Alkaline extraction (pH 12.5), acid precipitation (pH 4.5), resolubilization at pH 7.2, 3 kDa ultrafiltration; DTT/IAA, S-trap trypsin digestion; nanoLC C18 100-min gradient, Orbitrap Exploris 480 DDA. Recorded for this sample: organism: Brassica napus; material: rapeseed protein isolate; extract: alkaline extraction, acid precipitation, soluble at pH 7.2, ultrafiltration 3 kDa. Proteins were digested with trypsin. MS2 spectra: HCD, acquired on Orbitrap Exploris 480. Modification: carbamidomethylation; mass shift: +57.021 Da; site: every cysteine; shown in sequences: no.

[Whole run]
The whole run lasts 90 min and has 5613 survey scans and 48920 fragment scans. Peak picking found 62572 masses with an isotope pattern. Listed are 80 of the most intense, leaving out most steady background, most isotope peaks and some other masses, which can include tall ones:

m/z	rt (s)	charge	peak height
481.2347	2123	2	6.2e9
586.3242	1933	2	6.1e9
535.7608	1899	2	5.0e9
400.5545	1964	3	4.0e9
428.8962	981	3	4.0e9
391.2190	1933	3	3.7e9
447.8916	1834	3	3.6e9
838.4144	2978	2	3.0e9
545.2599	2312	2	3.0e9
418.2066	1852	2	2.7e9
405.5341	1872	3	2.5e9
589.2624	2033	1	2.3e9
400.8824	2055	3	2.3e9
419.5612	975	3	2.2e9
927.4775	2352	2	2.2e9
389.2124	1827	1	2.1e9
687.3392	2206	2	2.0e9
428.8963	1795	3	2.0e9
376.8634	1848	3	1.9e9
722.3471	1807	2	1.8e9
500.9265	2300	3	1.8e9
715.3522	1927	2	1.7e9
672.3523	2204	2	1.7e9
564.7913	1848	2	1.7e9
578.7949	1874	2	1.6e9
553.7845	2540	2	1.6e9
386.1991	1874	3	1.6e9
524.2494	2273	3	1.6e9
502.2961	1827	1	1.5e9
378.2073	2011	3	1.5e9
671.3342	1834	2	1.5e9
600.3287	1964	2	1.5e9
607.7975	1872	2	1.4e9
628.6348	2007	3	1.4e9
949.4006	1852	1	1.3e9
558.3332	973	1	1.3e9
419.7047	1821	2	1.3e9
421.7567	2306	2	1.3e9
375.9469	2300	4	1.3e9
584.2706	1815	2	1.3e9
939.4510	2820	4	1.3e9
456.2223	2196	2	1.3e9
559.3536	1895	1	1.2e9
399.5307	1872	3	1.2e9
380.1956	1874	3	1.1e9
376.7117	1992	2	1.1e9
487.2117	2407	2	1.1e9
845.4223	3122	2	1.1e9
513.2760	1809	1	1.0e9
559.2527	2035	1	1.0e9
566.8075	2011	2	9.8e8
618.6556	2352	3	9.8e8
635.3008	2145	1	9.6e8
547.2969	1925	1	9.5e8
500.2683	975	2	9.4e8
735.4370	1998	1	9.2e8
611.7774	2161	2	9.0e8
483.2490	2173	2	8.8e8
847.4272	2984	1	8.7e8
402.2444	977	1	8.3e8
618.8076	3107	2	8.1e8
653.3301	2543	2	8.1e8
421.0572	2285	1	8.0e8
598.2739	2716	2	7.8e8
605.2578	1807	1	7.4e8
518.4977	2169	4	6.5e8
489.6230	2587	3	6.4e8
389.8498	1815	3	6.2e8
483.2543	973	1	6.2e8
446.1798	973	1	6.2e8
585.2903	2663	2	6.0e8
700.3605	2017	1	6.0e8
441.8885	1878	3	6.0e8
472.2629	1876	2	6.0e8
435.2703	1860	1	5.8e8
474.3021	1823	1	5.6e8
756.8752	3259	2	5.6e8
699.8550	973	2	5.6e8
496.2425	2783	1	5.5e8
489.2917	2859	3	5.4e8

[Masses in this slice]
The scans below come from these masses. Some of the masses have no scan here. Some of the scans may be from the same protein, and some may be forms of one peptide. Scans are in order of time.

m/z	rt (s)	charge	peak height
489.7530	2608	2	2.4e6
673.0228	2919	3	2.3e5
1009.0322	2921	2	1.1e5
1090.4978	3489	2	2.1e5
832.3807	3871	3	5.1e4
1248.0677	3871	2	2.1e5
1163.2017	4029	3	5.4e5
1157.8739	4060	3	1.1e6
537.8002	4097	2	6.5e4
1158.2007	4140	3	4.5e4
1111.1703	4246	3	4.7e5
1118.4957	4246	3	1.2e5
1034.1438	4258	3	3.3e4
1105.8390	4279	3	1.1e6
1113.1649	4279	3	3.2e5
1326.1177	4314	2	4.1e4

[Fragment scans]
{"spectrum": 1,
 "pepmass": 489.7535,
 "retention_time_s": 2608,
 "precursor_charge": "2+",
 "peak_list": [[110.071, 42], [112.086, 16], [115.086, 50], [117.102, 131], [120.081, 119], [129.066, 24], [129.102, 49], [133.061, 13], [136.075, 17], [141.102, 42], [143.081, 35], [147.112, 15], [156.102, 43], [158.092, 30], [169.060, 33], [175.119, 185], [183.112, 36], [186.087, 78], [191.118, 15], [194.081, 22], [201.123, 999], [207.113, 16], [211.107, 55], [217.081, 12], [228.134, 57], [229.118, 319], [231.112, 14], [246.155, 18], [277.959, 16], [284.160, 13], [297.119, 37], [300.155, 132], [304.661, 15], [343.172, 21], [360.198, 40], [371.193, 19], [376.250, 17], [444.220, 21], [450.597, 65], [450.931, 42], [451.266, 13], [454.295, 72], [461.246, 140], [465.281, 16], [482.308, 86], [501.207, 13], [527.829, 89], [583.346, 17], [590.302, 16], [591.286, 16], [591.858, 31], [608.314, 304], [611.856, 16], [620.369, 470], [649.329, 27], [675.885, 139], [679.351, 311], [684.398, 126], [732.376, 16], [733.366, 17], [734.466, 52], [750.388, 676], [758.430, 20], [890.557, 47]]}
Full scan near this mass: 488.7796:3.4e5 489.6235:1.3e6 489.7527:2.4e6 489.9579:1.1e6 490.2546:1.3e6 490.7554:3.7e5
Peak assignments: 175.119 = y1 +R, 246.155 = y2 +A, 360.198 = y3 +N, 461.246 = y4 +T, 608.314 = y5 +F, 304.661 = y5++, 679.351 = y6 +A, 750.388 = y7 +A, 229.118 = b2 +DI, 300.155 = b3 +A, 371.193 = b4 +A, 158.092 = y1-NH3, 343.172 = y3-NH3, 444.220 = y4-NH3, 590.302 = y5-H2O, 591.286 = y5-NH3, 732.376 = y7-H2O, 211.107 = b2-H2O, 201.123 = a2, 115.086 = int AA-CO, 143.081 = int AA, 186.087 = int NA, 112.086 = immonium R-NH3, 120.081 = immonium F
Hits:
1. DIAAFTNAR: firm
From: a variant or close relative of hypothetical protein (DARMORV10_A06P20970.1, A0A816SWR0)

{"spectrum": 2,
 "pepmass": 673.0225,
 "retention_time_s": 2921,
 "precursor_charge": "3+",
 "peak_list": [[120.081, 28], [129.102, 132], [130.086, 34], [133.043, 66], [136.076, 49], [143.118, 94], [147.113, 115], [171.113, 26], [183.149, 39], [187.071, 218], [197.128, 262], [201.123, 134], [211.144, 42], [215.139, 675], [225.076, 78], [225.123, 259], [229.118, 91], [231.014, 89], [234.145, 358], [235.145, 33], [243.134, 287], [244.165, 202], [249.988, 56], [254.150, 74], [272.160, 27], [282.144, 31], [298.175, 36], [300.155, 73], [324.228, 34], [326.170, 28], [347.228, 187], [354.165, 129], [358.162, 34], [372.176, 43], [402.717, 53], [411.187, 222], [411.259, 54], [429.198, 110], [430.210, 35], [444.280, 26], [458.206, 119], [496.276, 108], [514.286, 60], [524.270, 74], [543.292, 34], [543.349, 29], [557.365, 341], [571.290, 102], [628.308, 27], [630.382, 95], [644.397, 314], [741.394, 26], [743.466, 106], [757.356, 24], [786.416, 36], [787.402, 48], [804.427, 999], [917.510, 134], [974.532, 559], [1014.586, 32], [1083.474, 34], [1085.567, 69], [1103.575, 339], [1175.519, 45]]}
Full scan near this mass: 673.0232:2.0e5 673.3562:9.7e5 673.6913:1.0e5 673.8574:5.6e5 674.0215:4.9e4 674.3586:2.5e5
Peak assignments: 147.113 = y1 +K, 244.165 = y2 +P, 444.280 = y4 +TV, 543.349 = y5 +V, 630.382 = y6 +S, 743.466 = y7 +L, 1014.586 = y10 +N(deam)GV, 229.118 = b2 +VE, 358.162 = b3 +E, 1175.519 = b11, 129.102 = y1-H2O, 130.086 = y1-NH3, 201.123 = a2
Hits:
1. VEEVKASMEN(deam)GVLSVTVPK: good
From: a variant or close relative of hypothetical protein (DARMORV10_A06P20970.1, A0A816SWR0)

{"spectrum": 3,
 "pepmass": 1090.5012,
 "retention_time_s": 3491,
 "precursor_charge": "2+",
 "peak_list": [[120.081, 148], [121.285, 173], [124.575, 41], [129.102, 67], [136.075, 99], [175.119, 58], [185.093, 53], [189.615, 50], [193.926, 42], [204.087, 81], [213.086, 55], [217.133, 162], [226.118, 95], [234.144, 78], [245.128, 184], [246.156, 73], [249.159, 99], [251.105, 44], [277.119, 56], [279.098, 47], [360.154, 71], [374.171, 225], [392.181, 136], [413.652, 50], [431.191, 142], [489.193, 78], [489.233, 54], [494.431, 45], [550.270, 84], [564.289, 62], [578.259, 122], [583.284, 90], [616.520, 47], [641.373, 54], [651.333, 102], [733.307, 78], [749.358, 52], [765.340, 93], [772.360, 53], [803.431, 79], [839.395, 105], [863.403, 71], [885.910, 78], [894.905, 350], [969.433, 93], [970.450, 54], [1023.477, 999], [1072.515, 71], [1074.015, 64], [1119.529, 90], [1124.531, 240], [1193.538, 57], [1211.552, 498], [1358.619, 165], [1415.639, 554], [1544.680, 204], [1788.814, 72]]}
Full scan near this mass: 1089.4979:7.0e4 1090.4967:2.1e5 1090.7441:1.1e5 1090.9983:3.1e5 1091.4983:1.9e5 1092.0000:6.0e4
Peak assignments: 234.144 = y2 +SK, 651.333 = y6, 839.395 = y8 +GM, 1023.477 = y10 +PS, 1124.531 = y11 +T, 1211.552 = y12 +S, 1358.619 = y13 +F, 1415.639 = y14 +G, 1544.680 = y15 +E, 1788.814 = y17 +PF, 894.905 = y17++, 392.181 = b3 +LYD, 489.233 = b4 +P, 765.340 = b6 +FE, 969.433 = b8 +GF, 129.102 = y1-H2O, 1193.538 = y12-H2O, 885.910 = y17-H2O++, 374.171 = b3-H2O, 249.159 = a2, 185.093 = int PS, 213.086 = int DP, 217.133 = int PF-CO, 245.128 = int PF, 277.119 = int FE, 279.098 = int YD, 360.154 = int DPF, 431.191 = int PFEG, 489.193 = int DPFE, 578.259 = int PFEGF, 120.081 = immonium F, 136.075 = immonium Y
Hits:
1. LYDPFEGFSTPSGMTNTTSK: firm
From: a variant or close relative of hypothetical protein (DARMORV10_A06P20970.1, A0A816SWR0)

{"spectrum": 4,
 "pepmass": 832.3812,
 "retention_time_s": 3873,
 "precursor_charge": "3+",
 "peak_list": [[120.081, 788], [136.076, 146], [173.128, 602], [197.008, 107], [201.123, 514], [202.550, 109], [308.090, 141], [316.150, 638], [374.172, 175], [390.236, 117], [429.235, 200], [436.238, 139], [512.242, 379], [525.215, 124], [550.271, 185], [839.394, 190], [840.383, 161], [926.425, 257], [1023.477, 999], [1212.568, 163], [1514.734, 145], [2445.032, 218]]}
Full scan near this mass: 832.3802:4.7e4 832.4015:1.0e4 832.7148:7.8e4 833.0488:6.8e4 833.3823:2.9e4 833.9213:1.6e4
Peak assignments: 436.238 = y4, 839.394 = y8, 926.425 = y9 +S, 1023.477 = y10 +P, 512.242 = y10++, 201.123 = b2 +SL, 316.150 = b3 +D, 429.235 = b4 +L, 173.128 = a2, 374.172 = int PFE, 120.081 = immonium F, 136.076 = immonium Y
Hits:
1. SLDLYDPFEGFSTPSGMTNTTSK: good
From: a variant or close relative of hypothetical protein (DARMORV10_A06P20970.1, A0A816SWR0)

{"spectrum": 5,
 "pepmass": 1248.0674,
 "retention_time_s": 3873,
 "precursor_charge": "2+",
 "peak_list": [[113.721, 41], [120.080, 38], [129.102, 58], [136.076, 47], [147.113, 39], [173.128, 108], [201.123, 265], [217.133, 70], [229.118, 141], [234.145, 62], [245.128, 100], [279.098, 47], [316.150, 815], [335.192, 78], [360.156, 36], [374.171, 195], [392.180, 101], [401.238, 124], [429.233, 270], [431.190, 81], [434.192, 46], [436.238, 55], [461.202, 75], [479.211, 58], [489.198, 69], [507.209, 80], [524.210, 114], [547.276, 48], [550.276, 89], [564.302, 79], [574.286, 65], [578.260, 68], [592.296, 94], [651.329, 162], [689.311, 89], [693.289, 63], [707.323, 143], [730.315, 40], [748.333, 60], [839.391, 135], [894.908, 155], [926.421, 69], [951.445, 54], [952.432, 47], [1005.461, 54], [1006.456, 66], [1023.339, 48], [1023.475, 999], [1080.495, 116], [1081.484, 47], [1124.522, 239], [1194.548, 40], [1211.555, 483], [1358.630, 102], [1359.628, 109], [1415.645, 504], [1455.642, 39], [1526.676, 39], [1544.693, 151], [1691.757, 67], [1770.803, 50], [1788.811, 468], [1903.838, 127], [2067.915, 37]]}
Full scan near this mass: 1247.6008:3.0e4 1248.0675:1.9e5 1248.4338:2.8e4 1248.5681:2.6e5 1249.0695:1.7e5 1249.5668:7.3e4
Same neutral mass as scan 4, in a different charge state and at about the same time. Recurring here: that scan's b2, b3, b4, y4, y8, y9 and y10.
Peak assignments: 147.113 = y1 +K, 234.145 = y2 +S, 335.192 = y3 +T, 436.238 = y4 +T, 651.329 = y6 +TN, 839.391 = y8 +GM, 926.421 = y9 +S, 1023.475 = y10 +P, 1124.522 = y11 +T, 1211.555 = y12 +S, 1358.630 = y13 +F, 1415.645 = y14 +G, 1544.693 = y15 +E, 1691.757 = y16 +F, 1788.811 = y17 +P, 894.908 = y17++, 1903.838 = y18 +D, 201.123 = b2 +SL, 316.150 = b3 +D, 429.233 = b4 +L, 592.296 = b5 +Y, 707.323 = b6 +D, 951.445 = b8 +PF, 1080.495 = b9 +E, 129.102 = y1-H2O, 1005.461 = y10-H2O, 1006.456 = y10-NH3, 1526.676 = y15-H2O, 1770.803 = y17-H2O, 1081.484 = y20-H2O++, 574.286 = b5-H2O, 689.311 = b6-H2O, 173.128 = a2, 401.238 = a4, 564.302 = a5, 217.133 = int PF-CO, 229.118 = int LD, 245.128 = int PF, 279.098 = int YD, 360.156 = int DPF, 374.171 = int PFE, 392.180 = int DLY, 431.190 = int PFEG, 489.198 = int DPFE, 507.209 = int DLYD, 578.260 = int PFEGF, 120.080 = immonium F, 136.076 = immonium Y, 1359.628 = y13 13C
Hits:
1. SLDLYDPFEGFSTPSGMTNTTSK: firm
From: a variant or close relative of hypothetical protein (DARMORV10_A06P20970.1, A0A816SWR0)

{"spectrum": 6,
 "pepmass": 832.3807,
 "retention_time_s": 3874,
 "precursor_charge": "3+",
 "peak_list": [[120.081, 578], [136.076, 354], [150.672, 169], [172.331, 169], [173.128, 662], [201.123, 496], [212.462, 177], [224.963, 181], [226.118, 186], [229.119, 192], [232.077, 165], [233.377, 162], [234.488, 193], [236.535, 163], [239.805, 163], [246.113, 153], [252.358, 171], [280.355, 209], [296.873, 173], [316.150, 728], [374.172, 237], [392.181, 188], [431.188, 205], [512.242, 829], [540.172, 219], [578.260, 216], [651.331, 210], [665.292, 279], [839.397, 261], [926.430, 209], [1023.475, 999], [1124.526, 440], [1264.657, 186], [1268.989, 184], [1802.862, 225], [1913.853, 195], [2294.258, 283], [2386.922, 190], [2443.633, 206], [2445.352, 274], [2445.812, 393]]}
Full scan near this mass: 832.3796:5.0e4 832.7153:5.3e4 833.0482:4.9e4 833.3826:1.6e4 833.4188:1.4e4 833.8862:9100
Same neutral mass as scan 5, at another charge and at about the same time. Recurring here: that scan's b2, b3, y6, y8, y9, y10 and y11.
Peak assignments: 651.331 = y6, 839.397 = y8 +GM, 926.430 = y9 +S, 1023.475 = y10 +P, 512.242 = y10++, 1124.526 = y11 +T, 201.123 = b2 +SL, 316.150 = b3 +D, 173.128 = a2, 229.119 = int LD, 374.172 = int PFE, 392.181 = int DLY, 578.260 = int PFEGF, 665.292 = int PFEGFS, 120.081 = immonium F, 136.076 = immonium Y
Hits:
1. SLDLYDPFEGFSTPSGMTNTTSK: good
From: a variant or close relative of hypothetical protein (DARMORV10_A06P20970.1, A0A816SWR0)

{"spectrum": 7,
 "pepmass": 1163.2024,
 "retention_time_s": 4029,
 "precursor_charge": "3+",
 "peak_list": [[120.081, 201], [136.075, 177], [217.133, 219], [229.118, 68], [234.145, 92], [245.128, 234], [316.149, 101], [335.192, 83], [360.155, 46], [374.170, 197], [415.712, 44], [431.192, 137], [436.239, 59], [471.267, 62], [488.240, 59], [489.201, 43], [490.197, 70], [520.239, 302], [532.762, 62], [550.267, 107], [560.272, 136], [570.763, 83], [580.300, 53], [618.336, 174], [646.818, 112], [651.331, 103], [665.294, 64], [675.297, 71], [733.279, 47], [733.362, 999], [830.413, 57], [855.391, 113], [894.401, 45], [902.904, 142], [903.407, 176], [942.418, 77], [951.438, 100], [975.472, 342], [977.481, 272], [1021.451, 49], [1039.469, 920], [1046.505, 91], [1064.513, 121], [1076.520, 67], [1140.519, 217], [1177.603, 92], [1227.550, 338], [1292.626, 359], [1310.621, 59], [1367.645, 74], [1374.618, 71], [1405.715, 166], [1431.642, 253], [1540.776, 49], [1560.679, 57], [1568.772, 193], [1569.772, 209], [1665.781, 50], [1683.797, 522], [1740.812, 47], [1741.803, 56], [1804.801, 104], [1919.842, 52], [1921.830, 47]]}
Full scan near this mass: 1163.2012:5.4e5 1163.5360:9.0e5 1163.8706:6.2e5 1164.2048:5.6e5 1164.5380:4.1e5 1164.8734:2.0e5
Relative to scan 5, the neutral mass is about 992.47 Da heavier. The peaks in common include that scan's y2, y3, y4 and y6.
Peak assignments: 234.145 = y2 +SK, 335.192 = y3 +T, 436.239 = y4 +T, 651.331 = y6 +TN, 855.391 = y8 +GM(ox), 942.418 = y9 +S, 1039.469 = y10 +P, 520.239 = y10++, 1140.519 = y11 +T, 570.763 = y11++, 1227.550 = y12 +S, 1374.618 = y13 +F, 1431.642 = y14 +G, 1560.679 = y15 +E, 1804.801 = y17 +PF, 902.904 = y17++, 1919.842 = y18 +D, 471.267 = b4, 618.336 = b5 +F, 733.362 = b6 +D, 830.413 = b7 +P, 415.712 = b7++, 977.481 = b8 +F, 1064.513 = b9 +S, 532.762 = b9++, 1177.603 = b10 +L, 1292.626 = b11 +D, 646.818 = b11++, 1405.715 = b12 +L, 1568.772 = b13 +Y, 1683.797 = b14 +D, 975.472 = y10-CH4SO, 1021.451 = y10-H2O, 488.240 = y10-CH4SO++, 1076.520 = y11-CH4SO, 1310.621 = y13-CH4SO, 1367.645 = y14-CH4SO, 1740.812 = y17-CH4SO, 1046.505 = b9-H2O, 580.300 = b10-H2O++, 1665.781 = b14-H2O, 1540.776 = a13, 217.133 = int PF-CO, 229.118 = int LD, 245.128 = int PF, 316.149 = int SLD, 360.155 = int FDP, 374.170 = int PFE, 431.192 = int PFEG, 489.201 = int DPFE, 490.197 = int PSGM(ox)T, 560.272 = int PFSLD, 665.294 = int PFEGFS, 120.081 = immonium F, 136.075 = immonium Y, 903.407 = y17++ 13C, 1569.772 = b13 13C, 1741.803 = y17-CH4SO 13C
Hits:
1. RTNVFDPFSLDLYDPFEGFSTPSGM(ox)TNTTSK: firm
From: a variant or close relative of hypothetical protein (DARMORV10_A06P20970.1, A0A816SWR0)

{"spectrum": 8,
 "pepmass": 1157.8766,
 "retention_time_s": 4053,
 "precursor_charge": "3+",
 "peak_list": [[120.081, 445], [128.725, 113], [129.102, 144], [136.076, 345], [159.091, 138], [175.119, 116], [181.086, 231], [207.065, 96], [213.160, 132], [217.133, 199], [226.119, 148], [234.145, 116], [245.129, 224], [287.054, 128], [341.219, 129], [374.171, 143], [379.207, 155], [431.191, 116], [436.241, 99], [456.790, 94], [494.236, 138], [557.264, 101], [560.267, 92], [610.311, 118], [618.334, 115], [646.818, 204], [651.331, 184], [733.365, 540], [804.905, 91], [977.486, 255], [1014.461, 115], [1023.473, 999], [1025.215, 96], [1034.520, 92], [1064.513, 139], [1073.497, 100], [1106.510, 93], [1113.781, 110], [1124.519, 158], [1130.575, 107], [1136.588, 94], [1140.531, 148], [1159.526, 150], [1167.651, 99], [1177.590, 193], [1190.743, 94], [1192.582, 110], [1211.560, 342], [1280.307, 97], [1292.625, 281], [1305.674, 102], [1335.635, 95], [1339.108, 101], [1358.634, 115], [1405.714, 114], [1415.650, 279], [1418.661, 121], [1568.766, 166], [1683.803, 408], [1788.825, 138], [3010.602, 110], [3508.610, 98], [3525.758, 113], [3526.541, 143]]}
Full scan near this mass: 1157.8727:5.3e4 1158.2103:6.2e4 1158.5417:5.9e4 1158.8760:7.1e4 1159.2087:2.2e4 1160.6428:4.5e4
Relative to scan 7, the neutral mass is about 15.98 Da lighter. The peaks in common include scan 7's b11, b11++, b12, b13, b14, y2, y4 and y6. Moved by the same mass: scan 7's y10 to 1023.473, y11 to 1124.519, y12 to 1211.560, y13 to 1358.634, y14 to 1415.650.
Peak assignments: 234.145 = y2 +SK, 436.241 = y4 +TT, 651.331 = y6 +TN, 1023.473 = y10, 1124.519 = y11 +T, 1211.560 = y12 +S, 1358.634 = y13 +F, 1415.650 = y14 +G, 1788.825 = y17 +PFE, 618.334 = b5, 733.365 = b6 +D, 977.486 = b8 +PF, 1064.513 = b9 +S, 1292.625 = b11 +LD, 646.818 = b11++, 1405.714 = b12 +L, 1568.766 = b13 +Y, 1683.803 = b14 +D, 129.102 = y1-H2O, 1106.510 = y11-H2O, 217.133 = int PF-CO, 245.129 = int PF, 374.171 = int PFE, 431.191 = int PFEG, 120.081 = immonium F, 136.076 = immonium Y
Hits:
1. RTNVFDPFSLDLYDPFEGFSTPSGMTNTTSK: firm
From: a variant or close relative of hypothetical protein (DARMORV10_A06P20970.1, A0A816SWR0)

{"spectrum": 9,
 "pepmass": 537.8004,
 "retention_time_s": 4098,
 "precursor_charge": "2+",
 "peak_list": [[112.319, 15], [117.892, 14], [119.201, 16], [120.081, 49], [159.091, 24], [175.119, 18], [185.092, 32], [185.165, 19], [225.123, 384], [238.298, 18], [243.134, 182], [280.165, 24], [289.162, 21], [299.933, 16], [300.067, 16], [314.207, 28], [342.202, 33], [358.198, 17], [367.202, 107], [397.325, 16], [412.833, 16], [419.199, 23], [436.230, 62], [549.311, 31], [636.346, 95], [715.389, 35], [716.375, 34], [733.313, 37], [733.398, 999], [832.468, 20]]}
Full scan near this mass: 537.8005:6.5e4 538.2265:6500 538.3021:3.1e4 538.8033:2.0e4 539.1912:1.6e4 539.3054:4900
Peak assignments: 175.119 = y1 +R, 289.162 = y3 +GG, 436.230 = y4 +F, 549.311 = y5 +L, 636.346 = y6 +S, 733.398 = y7 +P, 367.202 = y7++, 832.468 = y8 +V, 243.134 = b2 +(ac)-SL, 342.202 = b3 +V, 419.199 = y4-NH3, 715.389 = y7-H2O, 716.375 = y7-NH3, 358.198 = y7-H2O++, 225.123 = b2-H2O, 314.207 = a3, 185.092 = int PS, 120.081 = immonium F
Hits:
1. (ac)-SLVPSLFGGR: firm
From: a variant or close relative of hypothetical protein (DARMORV10_A06P20970.1, A0A816SWR0)

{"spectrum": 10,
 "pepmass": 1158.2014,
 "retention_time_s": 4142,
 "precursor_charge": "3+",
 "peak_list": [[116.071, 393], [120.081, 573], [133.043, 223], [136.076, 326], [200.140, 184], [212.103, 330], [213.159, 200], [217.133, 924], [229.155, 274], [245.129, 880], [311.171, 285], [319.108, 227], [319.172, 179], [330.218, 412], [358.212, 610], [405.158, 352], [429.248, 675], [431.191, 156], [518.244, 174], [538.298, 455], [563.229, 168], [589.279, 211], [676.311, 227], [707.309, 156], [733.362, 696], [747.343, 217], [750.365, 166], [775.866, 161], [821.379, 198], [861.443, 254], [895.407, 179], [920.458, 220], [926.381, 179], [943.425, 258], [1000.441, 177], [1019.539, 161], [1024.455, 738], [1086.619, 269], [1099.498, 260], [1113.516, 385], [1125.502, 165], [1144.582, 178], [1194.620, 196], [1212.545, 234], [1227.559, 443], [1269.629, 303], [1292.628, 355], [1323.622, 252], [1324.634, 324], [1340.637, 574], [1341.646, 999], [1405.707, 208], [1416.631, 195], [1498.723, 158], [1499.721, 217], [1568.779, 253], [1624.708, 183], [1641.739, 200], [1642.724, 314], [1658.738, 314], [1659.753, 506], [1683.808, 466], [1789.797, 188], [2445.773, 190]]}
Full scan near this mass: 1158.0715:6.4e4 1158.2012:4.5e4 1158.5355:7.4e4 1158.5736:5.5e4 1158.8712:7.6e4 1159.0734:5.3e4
Against scan 8, this peptide measures about 0.97 Da heavier. Shared peaks include scan 8's b6, b11, b12, b13 and b14. Moved by the same mass: that scan's y10 to 1024.455, y11 to 1125.502, y12 to 1212.545, y14 to 1416.631, y17 to 1789.797.
Peak assignments: 1024.455 = y10, 1125.502 = y11 +T, 1212.545 = y12 +S, 1416.631 = y14 +GF, 1789.797 = y17 +PFE, 895.407 = y17++, 1658.738 = y30++, 733.362 = b6, 1292.628 = b11, 1405.707 = b12 +L, 1568.779 = b13 +Y, 1683.808 = b14 +D, 405.158 = int N(deam)TTS, 431.191 = int PFEG, 120.081 = immonium F, 136.076 = immonium Y
Hits:
1. RTNVFDPFSLDLYDPFEGFSTPSGMTN(deam)TTSK: fair
From: a variant or close relative of hypothetical protein (DARMORV10_A06P20970.1, A0A816SWR0), if the peptide is right

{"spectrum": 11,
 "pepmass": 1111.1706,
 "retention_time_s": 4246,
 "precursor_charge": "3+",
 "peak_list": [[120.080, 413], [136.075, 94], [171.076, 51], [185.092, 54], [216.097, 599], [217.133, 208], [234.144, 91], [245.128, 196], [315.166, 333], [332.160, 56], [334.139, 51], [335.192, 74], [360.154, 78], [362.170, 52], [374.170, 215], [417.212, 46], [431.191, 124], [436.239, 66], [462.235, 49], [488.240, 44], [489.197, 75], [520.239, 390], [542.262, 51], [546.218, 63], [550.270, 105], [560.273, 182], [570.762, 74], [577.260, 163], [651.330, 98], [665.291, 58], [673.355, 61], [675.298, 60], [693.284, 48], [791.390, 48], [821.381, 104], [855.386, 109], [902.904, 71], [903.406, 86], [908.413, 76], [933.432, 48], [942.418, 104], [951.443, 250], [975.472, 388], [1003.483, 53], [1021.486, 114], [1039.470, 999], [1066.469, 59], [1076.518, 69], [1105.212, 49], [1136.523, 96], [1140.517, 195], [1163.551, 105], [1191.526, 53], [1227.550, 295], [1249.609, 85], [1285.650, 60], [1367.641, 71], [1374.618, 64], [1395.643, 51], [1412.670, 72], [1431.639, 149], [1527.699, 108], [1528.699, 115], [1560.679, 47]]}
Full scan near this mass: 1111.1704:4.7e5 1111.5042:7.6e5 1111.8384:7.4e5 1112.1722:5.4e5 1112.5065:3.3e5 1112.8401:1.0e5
Relative to scan 7, this peptide measures about 156.10 Da lighter. Shared peaks include scan 7's y10++, y11, y11++, y12, y13, y14, y15 and y17++. Shifted by that mass: that scan's b4 to 315.166 (b3 here), b5 to 462.235 (b4 here), b6 to 577.260 (b5 here), b8 to 821.381 (b7 here), b9 to 908.413 (b8 here).
Peak assignments: 234.144 = y2 +SK, 335.192 = y3 +T, 436.239 = y4 +T, 651.330 = y6 +TN, 855.386 = y8 +GM(ox), 942.418 = y9 +S, 1039.470 = y10 +P, 520.239 = y10++, 1140.517 = y11 +T, 570.762 = y11++, 1227.550 = y12 +S, 1374.618 = y13 +F, 1431.639 = y14 +G, 1560.679 = y15 +E, 902.904 = y17++ +PF, 216.097 = b2 +TN, 315.166 = b3 +V, 462.235 = b4 +F, 577.260 = b5 +D, 821.381 = b7 +PF, 908.413 = b8 +S, 1136.523 = b10 +LD, 1249.609 = b11 +L, 1412.670 = b12 +Y, 1527.699 = b13 +D, 791.390 = y8-CH4SO, 975.472 = y10-CH4SO, 488.240 = y10-CH4SO++, 1076.518 = y11-CH4SO, 1163.551 = y12-CH4SO, 1367.641 = y14-CH4SO, 1003.483 = b9-H2O, 1395.643 = b12-NH3, 185.092 = int PS, 217.133 = int PF-CO, 245.128 = int PF, 332.160 = int PFS, 334.139 = int FEG, 360.154 = int FDP, 362.170 = int VFD, 374.170 = int PFE, 431.191 = int PFEG, 489.197 = int DPFE, 560.273 = int PFSLD, 665.291 = int PFEGFS, 673.355 = int PFSLDL, 120.080 = immonium F, 136.075 = immonium Y, 903.406 = y17++ 13C, 1528.699 = b13 13C
Hits:
1. TNVFDPFSLDLYDPFEGFSTPSGM(ox)TNTTSK: firm
From: a variant or close relative of hypothetical protein (DARMORV10_A06P20970.1, A0A816SWR0)

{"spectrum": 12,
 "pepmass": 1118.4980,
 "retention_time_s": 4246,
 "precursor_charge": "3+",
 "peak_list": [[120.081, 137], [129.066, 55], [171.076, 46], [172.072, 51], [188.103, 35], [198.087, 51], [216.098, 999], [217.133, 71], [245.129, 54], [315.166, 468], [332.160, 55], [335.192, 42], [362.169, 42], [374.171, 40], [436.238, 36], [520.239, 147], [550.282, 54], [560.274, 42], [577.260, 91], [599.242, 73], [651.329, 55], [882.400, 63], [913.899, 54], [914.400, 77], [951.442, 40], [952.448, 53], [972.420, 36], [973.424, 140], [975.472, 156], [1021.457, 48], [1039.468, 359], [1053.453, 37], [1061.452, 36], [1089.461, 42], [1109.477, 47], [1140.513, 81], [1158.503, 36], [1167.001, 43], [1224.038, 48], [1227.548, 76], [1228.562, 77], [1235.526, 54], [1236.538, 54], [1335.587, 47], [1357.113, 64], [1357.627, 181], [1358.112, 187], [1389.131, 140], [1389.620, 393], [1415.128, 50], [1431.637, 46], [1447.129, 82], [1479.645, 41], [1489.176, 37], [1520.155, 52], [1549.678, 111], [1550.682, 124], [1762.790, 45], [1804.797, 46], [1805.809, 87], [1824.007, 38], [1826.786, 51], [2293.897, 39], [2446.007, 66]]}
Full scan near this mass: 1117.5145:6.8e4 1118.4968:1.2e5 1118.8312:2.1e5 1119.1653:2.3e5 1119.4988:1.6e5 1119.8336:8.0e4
Peak assignments: 335.192 = y3 +TSK, 436.238 = y4 +T, 550.282 = y5 +N, 651.329 = y6 +T, 1039.468 = y10, 520.239 = y10++, 1140.513 = y11 +T, 1227.548 = y12 +S, 1431.637 = y14 +GF, 1826.786 = y17 +PFE(na), 913.899 = y17++, 1109.477 = y20++ +LYD, 1167.001 = y21++ +D, 1520.155 = y27++, 216.098 = b2 +TN, 315.166 = b3 +V, 577.260 = b5 +FD, 975.472 = y10-CH4SO, 1021.457 = y10-H2O, 1762.790 = y17-CH4SO, 198.087 = b2-H2O, 188.103 = a2, 217.133 = int PF-CO, 245.129 = int PF, 332.160 = int PFS, 362.169 = int VFD, 560.274 = int PFSLD, 120.081 = immonium F, 914.400 = y17++ 13C, 1228.562 = y12 13C
Hits:
1. TNVFDPFSLDLYDPFEGFSTPSGM(ox)TNTTSK plus a sodium ion in place of a proton (+21.982 Da), site not determined: tentative
From: a variant or close relative of hypothetical protein (DARMORV10_A06P20970.1, A0A816SWR0), if the peptide is right

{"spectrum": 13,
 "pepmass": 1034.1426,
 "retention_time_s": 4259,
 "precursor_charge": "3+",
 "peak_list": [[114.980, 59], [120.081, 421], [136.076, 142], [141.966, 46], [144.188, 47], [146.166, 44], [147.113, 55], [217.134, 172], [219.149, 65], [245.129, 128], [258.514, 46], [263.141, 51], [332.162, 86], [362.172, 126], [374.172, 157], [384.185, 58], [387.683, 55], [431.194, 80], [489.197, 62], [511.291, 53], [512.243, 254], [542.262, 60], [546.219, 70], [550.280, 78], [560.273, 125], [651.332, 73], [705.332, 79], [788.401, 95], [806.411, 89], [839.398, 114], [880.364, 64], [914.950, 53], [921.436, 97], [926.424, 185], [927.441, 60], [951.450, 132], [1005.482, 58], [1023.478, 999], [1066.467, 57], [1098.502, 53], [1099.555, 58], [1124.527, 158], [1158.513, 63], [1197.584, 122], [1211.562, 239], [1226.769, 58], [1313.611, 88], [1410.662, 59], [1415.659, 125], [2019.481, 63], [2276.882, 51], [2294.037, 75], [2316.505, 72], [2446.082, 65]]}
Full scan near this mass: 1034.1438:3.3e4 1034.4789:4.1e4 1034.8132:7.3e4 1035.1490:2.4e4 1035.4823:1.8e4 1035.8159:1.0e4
Against scan 8, this peptide measures about 371.20 Da lighter. The peaks in common include scan 8's y6, y10, y11, y12 and y14. Moved by the same mass: scan 8's b6 to 362.172 (b3 here), b11 to 921.436 (b8 here), b13 to 1197.584 (b10 here).
Peak assignments: 147.113 = y1 +K, 550.280 = y5, 651.332 = y6 +T, 839.398 = y8 +GM, 926.424 = y9 +S, 1023.478 = y10 +P, 512.243 = y10++, 1124.527 = y11 +T, 1211.562 = y12 +S, 1415.659 = y14 +GF, 362.172 = b3 +VFD, 806.411 = b7, 921.436 = b8 +D, 1197.584 = b10 +LY, 788.401 = b7-H2O, 219.149 = a2, 217.134 = int PF-CO, 245.129 = int PF, 332.162 = int PFS, 374.172 = int PFE, 431.194 = int PFEG, 489.197 = int DPFE, 560.273 = int PFSLD, 120.081 = immonium F, 136.076 = immonium Y
Hits:
1. VFDPFSLDLYDPFEGFSTPSGMTNTTSK: good
From: a variant or close relative of hypothetical protein (DARMORV10_A06P20970.1, A0A816SWR0)

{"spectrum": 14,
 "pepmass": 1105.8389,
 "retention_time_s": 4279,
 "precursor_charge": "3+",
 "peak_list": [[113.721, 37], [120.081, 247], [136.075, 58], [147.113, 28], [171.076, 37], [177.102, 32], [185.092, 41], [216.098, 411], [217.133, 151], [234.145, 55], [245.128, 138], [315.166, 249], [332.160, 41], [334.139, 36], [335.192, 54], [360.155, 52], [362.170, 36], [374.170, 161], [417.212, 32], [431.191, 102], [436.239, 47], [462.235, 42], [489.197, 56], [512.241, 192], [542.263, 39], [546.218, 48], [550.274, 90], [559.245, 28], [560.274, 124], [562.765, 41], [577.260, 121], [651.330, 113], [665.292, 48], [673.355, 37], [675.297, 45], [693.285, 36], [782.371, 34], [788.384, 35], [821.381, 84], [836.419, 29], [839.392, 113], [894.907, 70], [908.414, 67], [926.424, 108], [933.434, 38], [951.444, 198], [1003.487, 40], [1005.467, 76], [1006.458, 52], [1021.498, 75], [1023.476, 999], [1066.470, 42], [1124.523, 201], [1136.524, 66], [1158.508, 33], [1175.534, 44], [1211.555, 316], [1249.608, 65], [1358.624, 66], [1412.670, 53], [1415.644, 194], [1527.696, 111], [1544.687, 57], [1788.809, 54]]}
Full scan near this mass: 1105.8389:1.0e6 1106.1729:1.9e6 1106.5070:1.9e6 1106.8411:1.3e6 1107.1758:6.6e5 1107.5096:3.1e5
Compared with scan 11, the neutral mass is about 16.00 Da lighter. Recurring here: that scan's b10, b11, b12, b13, y2, y3, y4 and y6. Shifted by that mass, divided by the ion's charge: that scan's y8 to 839.392, y9 to 926.424, y10 to 1023.476, y10++ to 512.241, y11 to 1124.523.
Peak assignments: 147.113 = y1 +K, 234.145 = y2 +S, 335.192 = y3 +T, 436.239 = y4 +T, 651.330 = y6 +TN, 782.371 = y7 +M, 839.392 = y8 +G, 926.424 = y9 +S, 1023.476 = y10 +P, 512.241 = y10++, 1124.523 = y11 +T, 562.765 = y11++, 1211.555 = y12 +S, 1358.624 = y13 +F, 1415.644 = y14 +G, 1544.687 = y15 +E, 1788.809 = y17 +PF, 894.907 = y17++, 216.098 = b2 +TN, 315.166 = b3 +V, 462.235 = b4 +F, 577.260 = b5 +D, 821.381 = b7 +PF, 908.414 = b8 +S, 1021.498 = b9 +L, 1136.524 = b10 +D, 1249.608 = b11 +L, 1412.670 = b12 +Y, 1527.696 = b13 +D, 1005.467 = y10-H2O, 1006.458 = y10-NH3, 559.245 = b5-H2O, 1003.487 = b9-H2O, 185.092 = int PS, 217.133 = int PF-CO, 245.128 = int PF, 332.160 = int PFS, 334.139 = int FEG, 360.155 = int FDP, 362.170 = int VFD, 374.170 = int PFE, 431.191 = int PFEG, 489.197 = int DPFE, 560.274 = int PFSLD, 665.292 = int PFEGFS, 673.355 = int PFSLDL, 120.081 = immonium F, 136.075 = immonium Y
Hits:
1. TNVFDPFSLDLYDPFEGFSTPSGMTNTTSK: firm
From: a variant or close relative of hypothetical protein (DARMORV10_A06P20970.1, A0A816SWR0)

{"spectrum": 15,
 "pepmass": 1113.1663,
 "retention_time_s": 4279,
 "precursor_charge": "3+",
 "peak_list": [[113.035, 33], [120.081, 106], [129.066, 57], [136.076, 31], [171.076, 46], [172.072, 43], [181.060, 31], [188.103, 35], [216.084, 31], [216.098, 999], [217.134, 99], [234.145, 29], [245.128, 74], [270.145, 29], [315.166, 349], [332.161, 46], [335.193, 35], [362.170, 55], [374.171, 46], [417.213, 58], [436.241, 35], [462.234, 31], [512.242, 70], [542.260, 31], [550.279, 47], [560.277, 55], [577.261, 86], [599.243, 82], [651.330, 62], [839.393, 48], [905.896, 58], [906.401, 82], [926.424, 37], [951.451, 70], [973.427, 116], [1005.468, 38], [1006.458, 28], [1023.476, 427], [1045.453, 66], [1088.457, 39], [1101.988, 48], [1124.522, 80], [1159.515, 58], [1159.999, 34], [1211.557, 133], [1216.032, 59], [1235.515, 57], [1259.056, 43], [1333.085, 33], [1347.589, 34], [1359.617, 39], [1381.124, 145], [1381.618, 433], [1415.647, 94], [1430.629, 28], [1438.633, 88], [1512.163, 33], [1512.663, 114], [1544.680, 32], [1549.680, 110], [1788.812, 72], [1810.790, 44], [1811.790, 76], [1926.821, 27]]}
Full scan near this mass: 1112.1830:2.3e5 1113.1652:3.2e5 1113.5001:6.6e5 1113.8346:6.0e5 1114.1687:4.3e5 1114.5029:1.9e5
Against scan 14, the neutral mass is about 21.98 Da heavier. Shared peaks include that scan's y9, y10, y10++, y11, y12, y14, y15 and y17. Moved by the same mass: that scan's b13 to 1549.680.
Peak assignments: 234.145 = y2 +SK, 335.193 = y3 +T, 436.241 = y4 +T, 550.279 = y5 +N, 651.330 = y6 +T, 839.393 = y8 +GM, 926.424 = y9 +S, 1023.476 = y10 +P, 512.242 = y10++, 1124.522 = y11 +T, 1211.557 = y12 +S, 1415.647 = y14 +GF, 1544.680 = y15 +E, 1788.812 = y17 +PF, 1259.056 = y23++, 1381.124 = y25++ +PF, 1438.633 = y26++ +D, 1512.163 = y27++ +F, 216.098 = b2 +TN, 315.166 = b3 +V, 462.234 = b4 +F, 577.261 = b5 +D, 1549.680 = b13, 1005.468 = y10-H2O, 1006.458 = y10-NH3, 188.103 = a2, 217.134 = int PF-CO, 245.128 = int PF, 332.161 = int PFS, 362.170 = int VFD, 374.171 = int PFE, 120.081 = immonium F, 136.076 = immonium Y, 1381.618 = y25++ 13C, 1512.663 = y27++ 13C
Hits:
1. TNVFDPFSLDLYDPFEGFSTPSGMTNTTSK plus a sodium ion in place of a proton (+21.982 Da), site not determined: good
From: a variant or close relative of hypothetical protein (DARMORV10_A06P20970.1, A0A816SWR0)

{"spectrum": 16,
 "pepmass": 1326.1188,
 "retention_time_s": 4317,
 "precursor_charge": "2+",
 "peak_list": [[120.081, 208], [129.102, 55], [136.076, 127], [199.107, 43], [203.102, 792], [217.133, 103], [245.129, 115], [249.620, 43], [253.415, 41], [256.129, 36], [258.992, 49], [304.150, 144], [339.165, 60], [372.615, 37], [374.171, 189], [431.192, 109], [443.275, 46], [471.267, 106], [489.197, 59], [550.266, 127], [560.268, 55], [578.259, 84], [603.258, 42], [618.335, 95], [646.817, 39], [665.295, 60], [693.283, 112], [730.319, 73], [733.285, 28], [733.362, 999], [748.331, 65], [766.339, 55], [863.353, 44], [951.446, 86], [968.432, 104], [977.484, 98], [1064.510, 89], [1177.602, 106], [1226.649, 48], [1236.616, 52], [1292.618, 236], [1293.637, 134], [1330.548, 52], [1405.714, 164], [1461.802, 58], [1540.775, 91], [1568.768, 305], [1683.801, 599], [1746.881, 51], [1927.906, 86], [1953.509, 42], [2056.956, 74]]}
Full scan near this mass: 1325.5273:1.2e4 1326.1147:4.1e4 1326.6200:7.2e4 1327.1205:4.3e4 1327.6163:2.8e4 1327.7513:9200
Compared with scan 8, this peptide measures about 820.38 Da lighter. The peaks in common include scan 8's b6, b8, b9, b11, b11++, b12, b13 and b14. Shifted by that mass: scan 8's y17 to 968.432 (y9 here).
Peak assignments: 203.102 = y2 +PS, 304.150 = y3 +T, 968.432 = y9, 471.267 = b4, 618.335 = b5 +F, 733.362 = b6 +D, 977.484 = b8 +PF, 1064.510 = b9 +S, 1177.602 = b10 +L, 1292.618 = b11 +D, 646.817 = b11++, 1405.714 = b12 +L, 1568.768 = b13 +Y, 1683.801 = b14 +D, 1927.906 = b16 +PF, 2056.956 = b17 +E, 443.275 = a4, 1540.775 = a13, 199.107 = int TP, 217.133 = int PF-CO, 245.129 = int PF, 374.171 = int PFE, 431.192 = int PFEG, 489.197 = int DPFE, 560.268 = int PFSLD, 578.259 = int PFEGF, 665.295 = int PFEGFS, 120.081 = immonium F, 136.076 = immonium Y
Hits:
1. RTNVFDPFSLDLYDPFEGFSTPS: firm
From: a variant or close relative of hypothetical protein (DARMORV10_A06P20970.1, A0A816SWR0)

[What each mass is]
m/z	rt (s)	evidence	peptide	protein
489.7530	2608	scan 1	DIAAFTNAR	a variant or close relative of hypothetical protein (A0A816SWR0)
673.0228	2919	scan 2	VEEVKASMEN(deam)GVLSVTVPK	a variant or close relative of hypothetical protein (A0A816SWR0)
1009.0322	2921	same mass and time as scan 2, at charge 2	VEEVKASMEN(deam)GVLSVTVPK	a variant or close relative of hypothetical protein (A0A816SWR0)
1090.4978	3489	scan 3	LYDPFEGFSTPSGMTNTTSK	a variant or close relative of hypothetical protein (A0A816SWR0)
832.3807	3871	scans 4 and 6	SLDLYDPFEGFSTPSGMTNTTSK	a variant or close relative of hypothetical protein (A0A816SWR0)
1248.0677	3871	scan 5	SLDLYDPFEGFSTPSGMTNTTSK	a variant or close relative of hypothetical protein (A0A816SWR0)
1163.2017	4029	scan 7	RTNVFDPFSLDLYDPFEGFSTPSGM(ox)TNTTSK	a variant or close relative of hypothetical protein (A0A816SWR0)
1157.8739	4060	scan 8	RTNVFDPFSLDLYDPFEGFSTPSGMTNTTSK	a variant or close relative of hypothetical protein (A0A816SWR0)
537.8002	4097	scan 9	(ac)-SLVPSLFGGR	a variant or close relative of hypothetical protein (A0A816SWR0)
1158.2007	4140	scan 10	RTNVFDPFSLDLYDPFEGFSTPSGMTN(deam)TTSK (uncertain)	a variant or close relative of hypothetical protein (A0A816SWR0), if the peptide is right
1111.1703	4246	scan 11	TNVFDPFSLDLYDPFEGFSTPSGM(ox)TNTTSK	a variant or close relative of hypothetical protein (A0A816SWR0)
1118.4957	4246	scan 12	TNVFDPFSLDLYDPFEGFSTPSGM(ox)TNTTSK with a sodium ion in place of a proton (+21.982 Da) (unlocalised) (only a guess)	a variant or close relative of hypothetical protein (A0A816SWR0), if the peptide is right
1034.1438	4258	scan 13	VFDPFSLDLYDPFEGFSTPSGMTNTTSK	a variant or close relative of hypothetical protein (A0A816SWR0)
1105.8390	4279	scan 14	TNVFDPFSLDLYDPFEGFSTPSGMTNTTSK	a variant or close relative of hypothetical protein (A0A816SWR0)
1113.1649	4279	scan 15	TNVFDPFSLDLYDPFEGFSTPSGMTNTTSK and a sodium ion in place of a proton (+21.982 Da), position not fixed by the fragments	a variant or close relative of hypothetical protein (A0A816SWR0)
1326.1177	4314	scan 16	RTNVFDPFSLDLYDPFEGFSTPS	a variant or close relative of hypothetical protein (A0A816SWR0)

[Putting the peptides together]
- Scans 1, 2, 3, 4, 5, 6, 7, 8, 9, 11, 13, 14, 15 and 16: 9 peptides of hypothetical protein (DARMORV10_A06P20970.1, A0A816SWR0) or of its close relatives. Scans 10 and 12 may belong here too.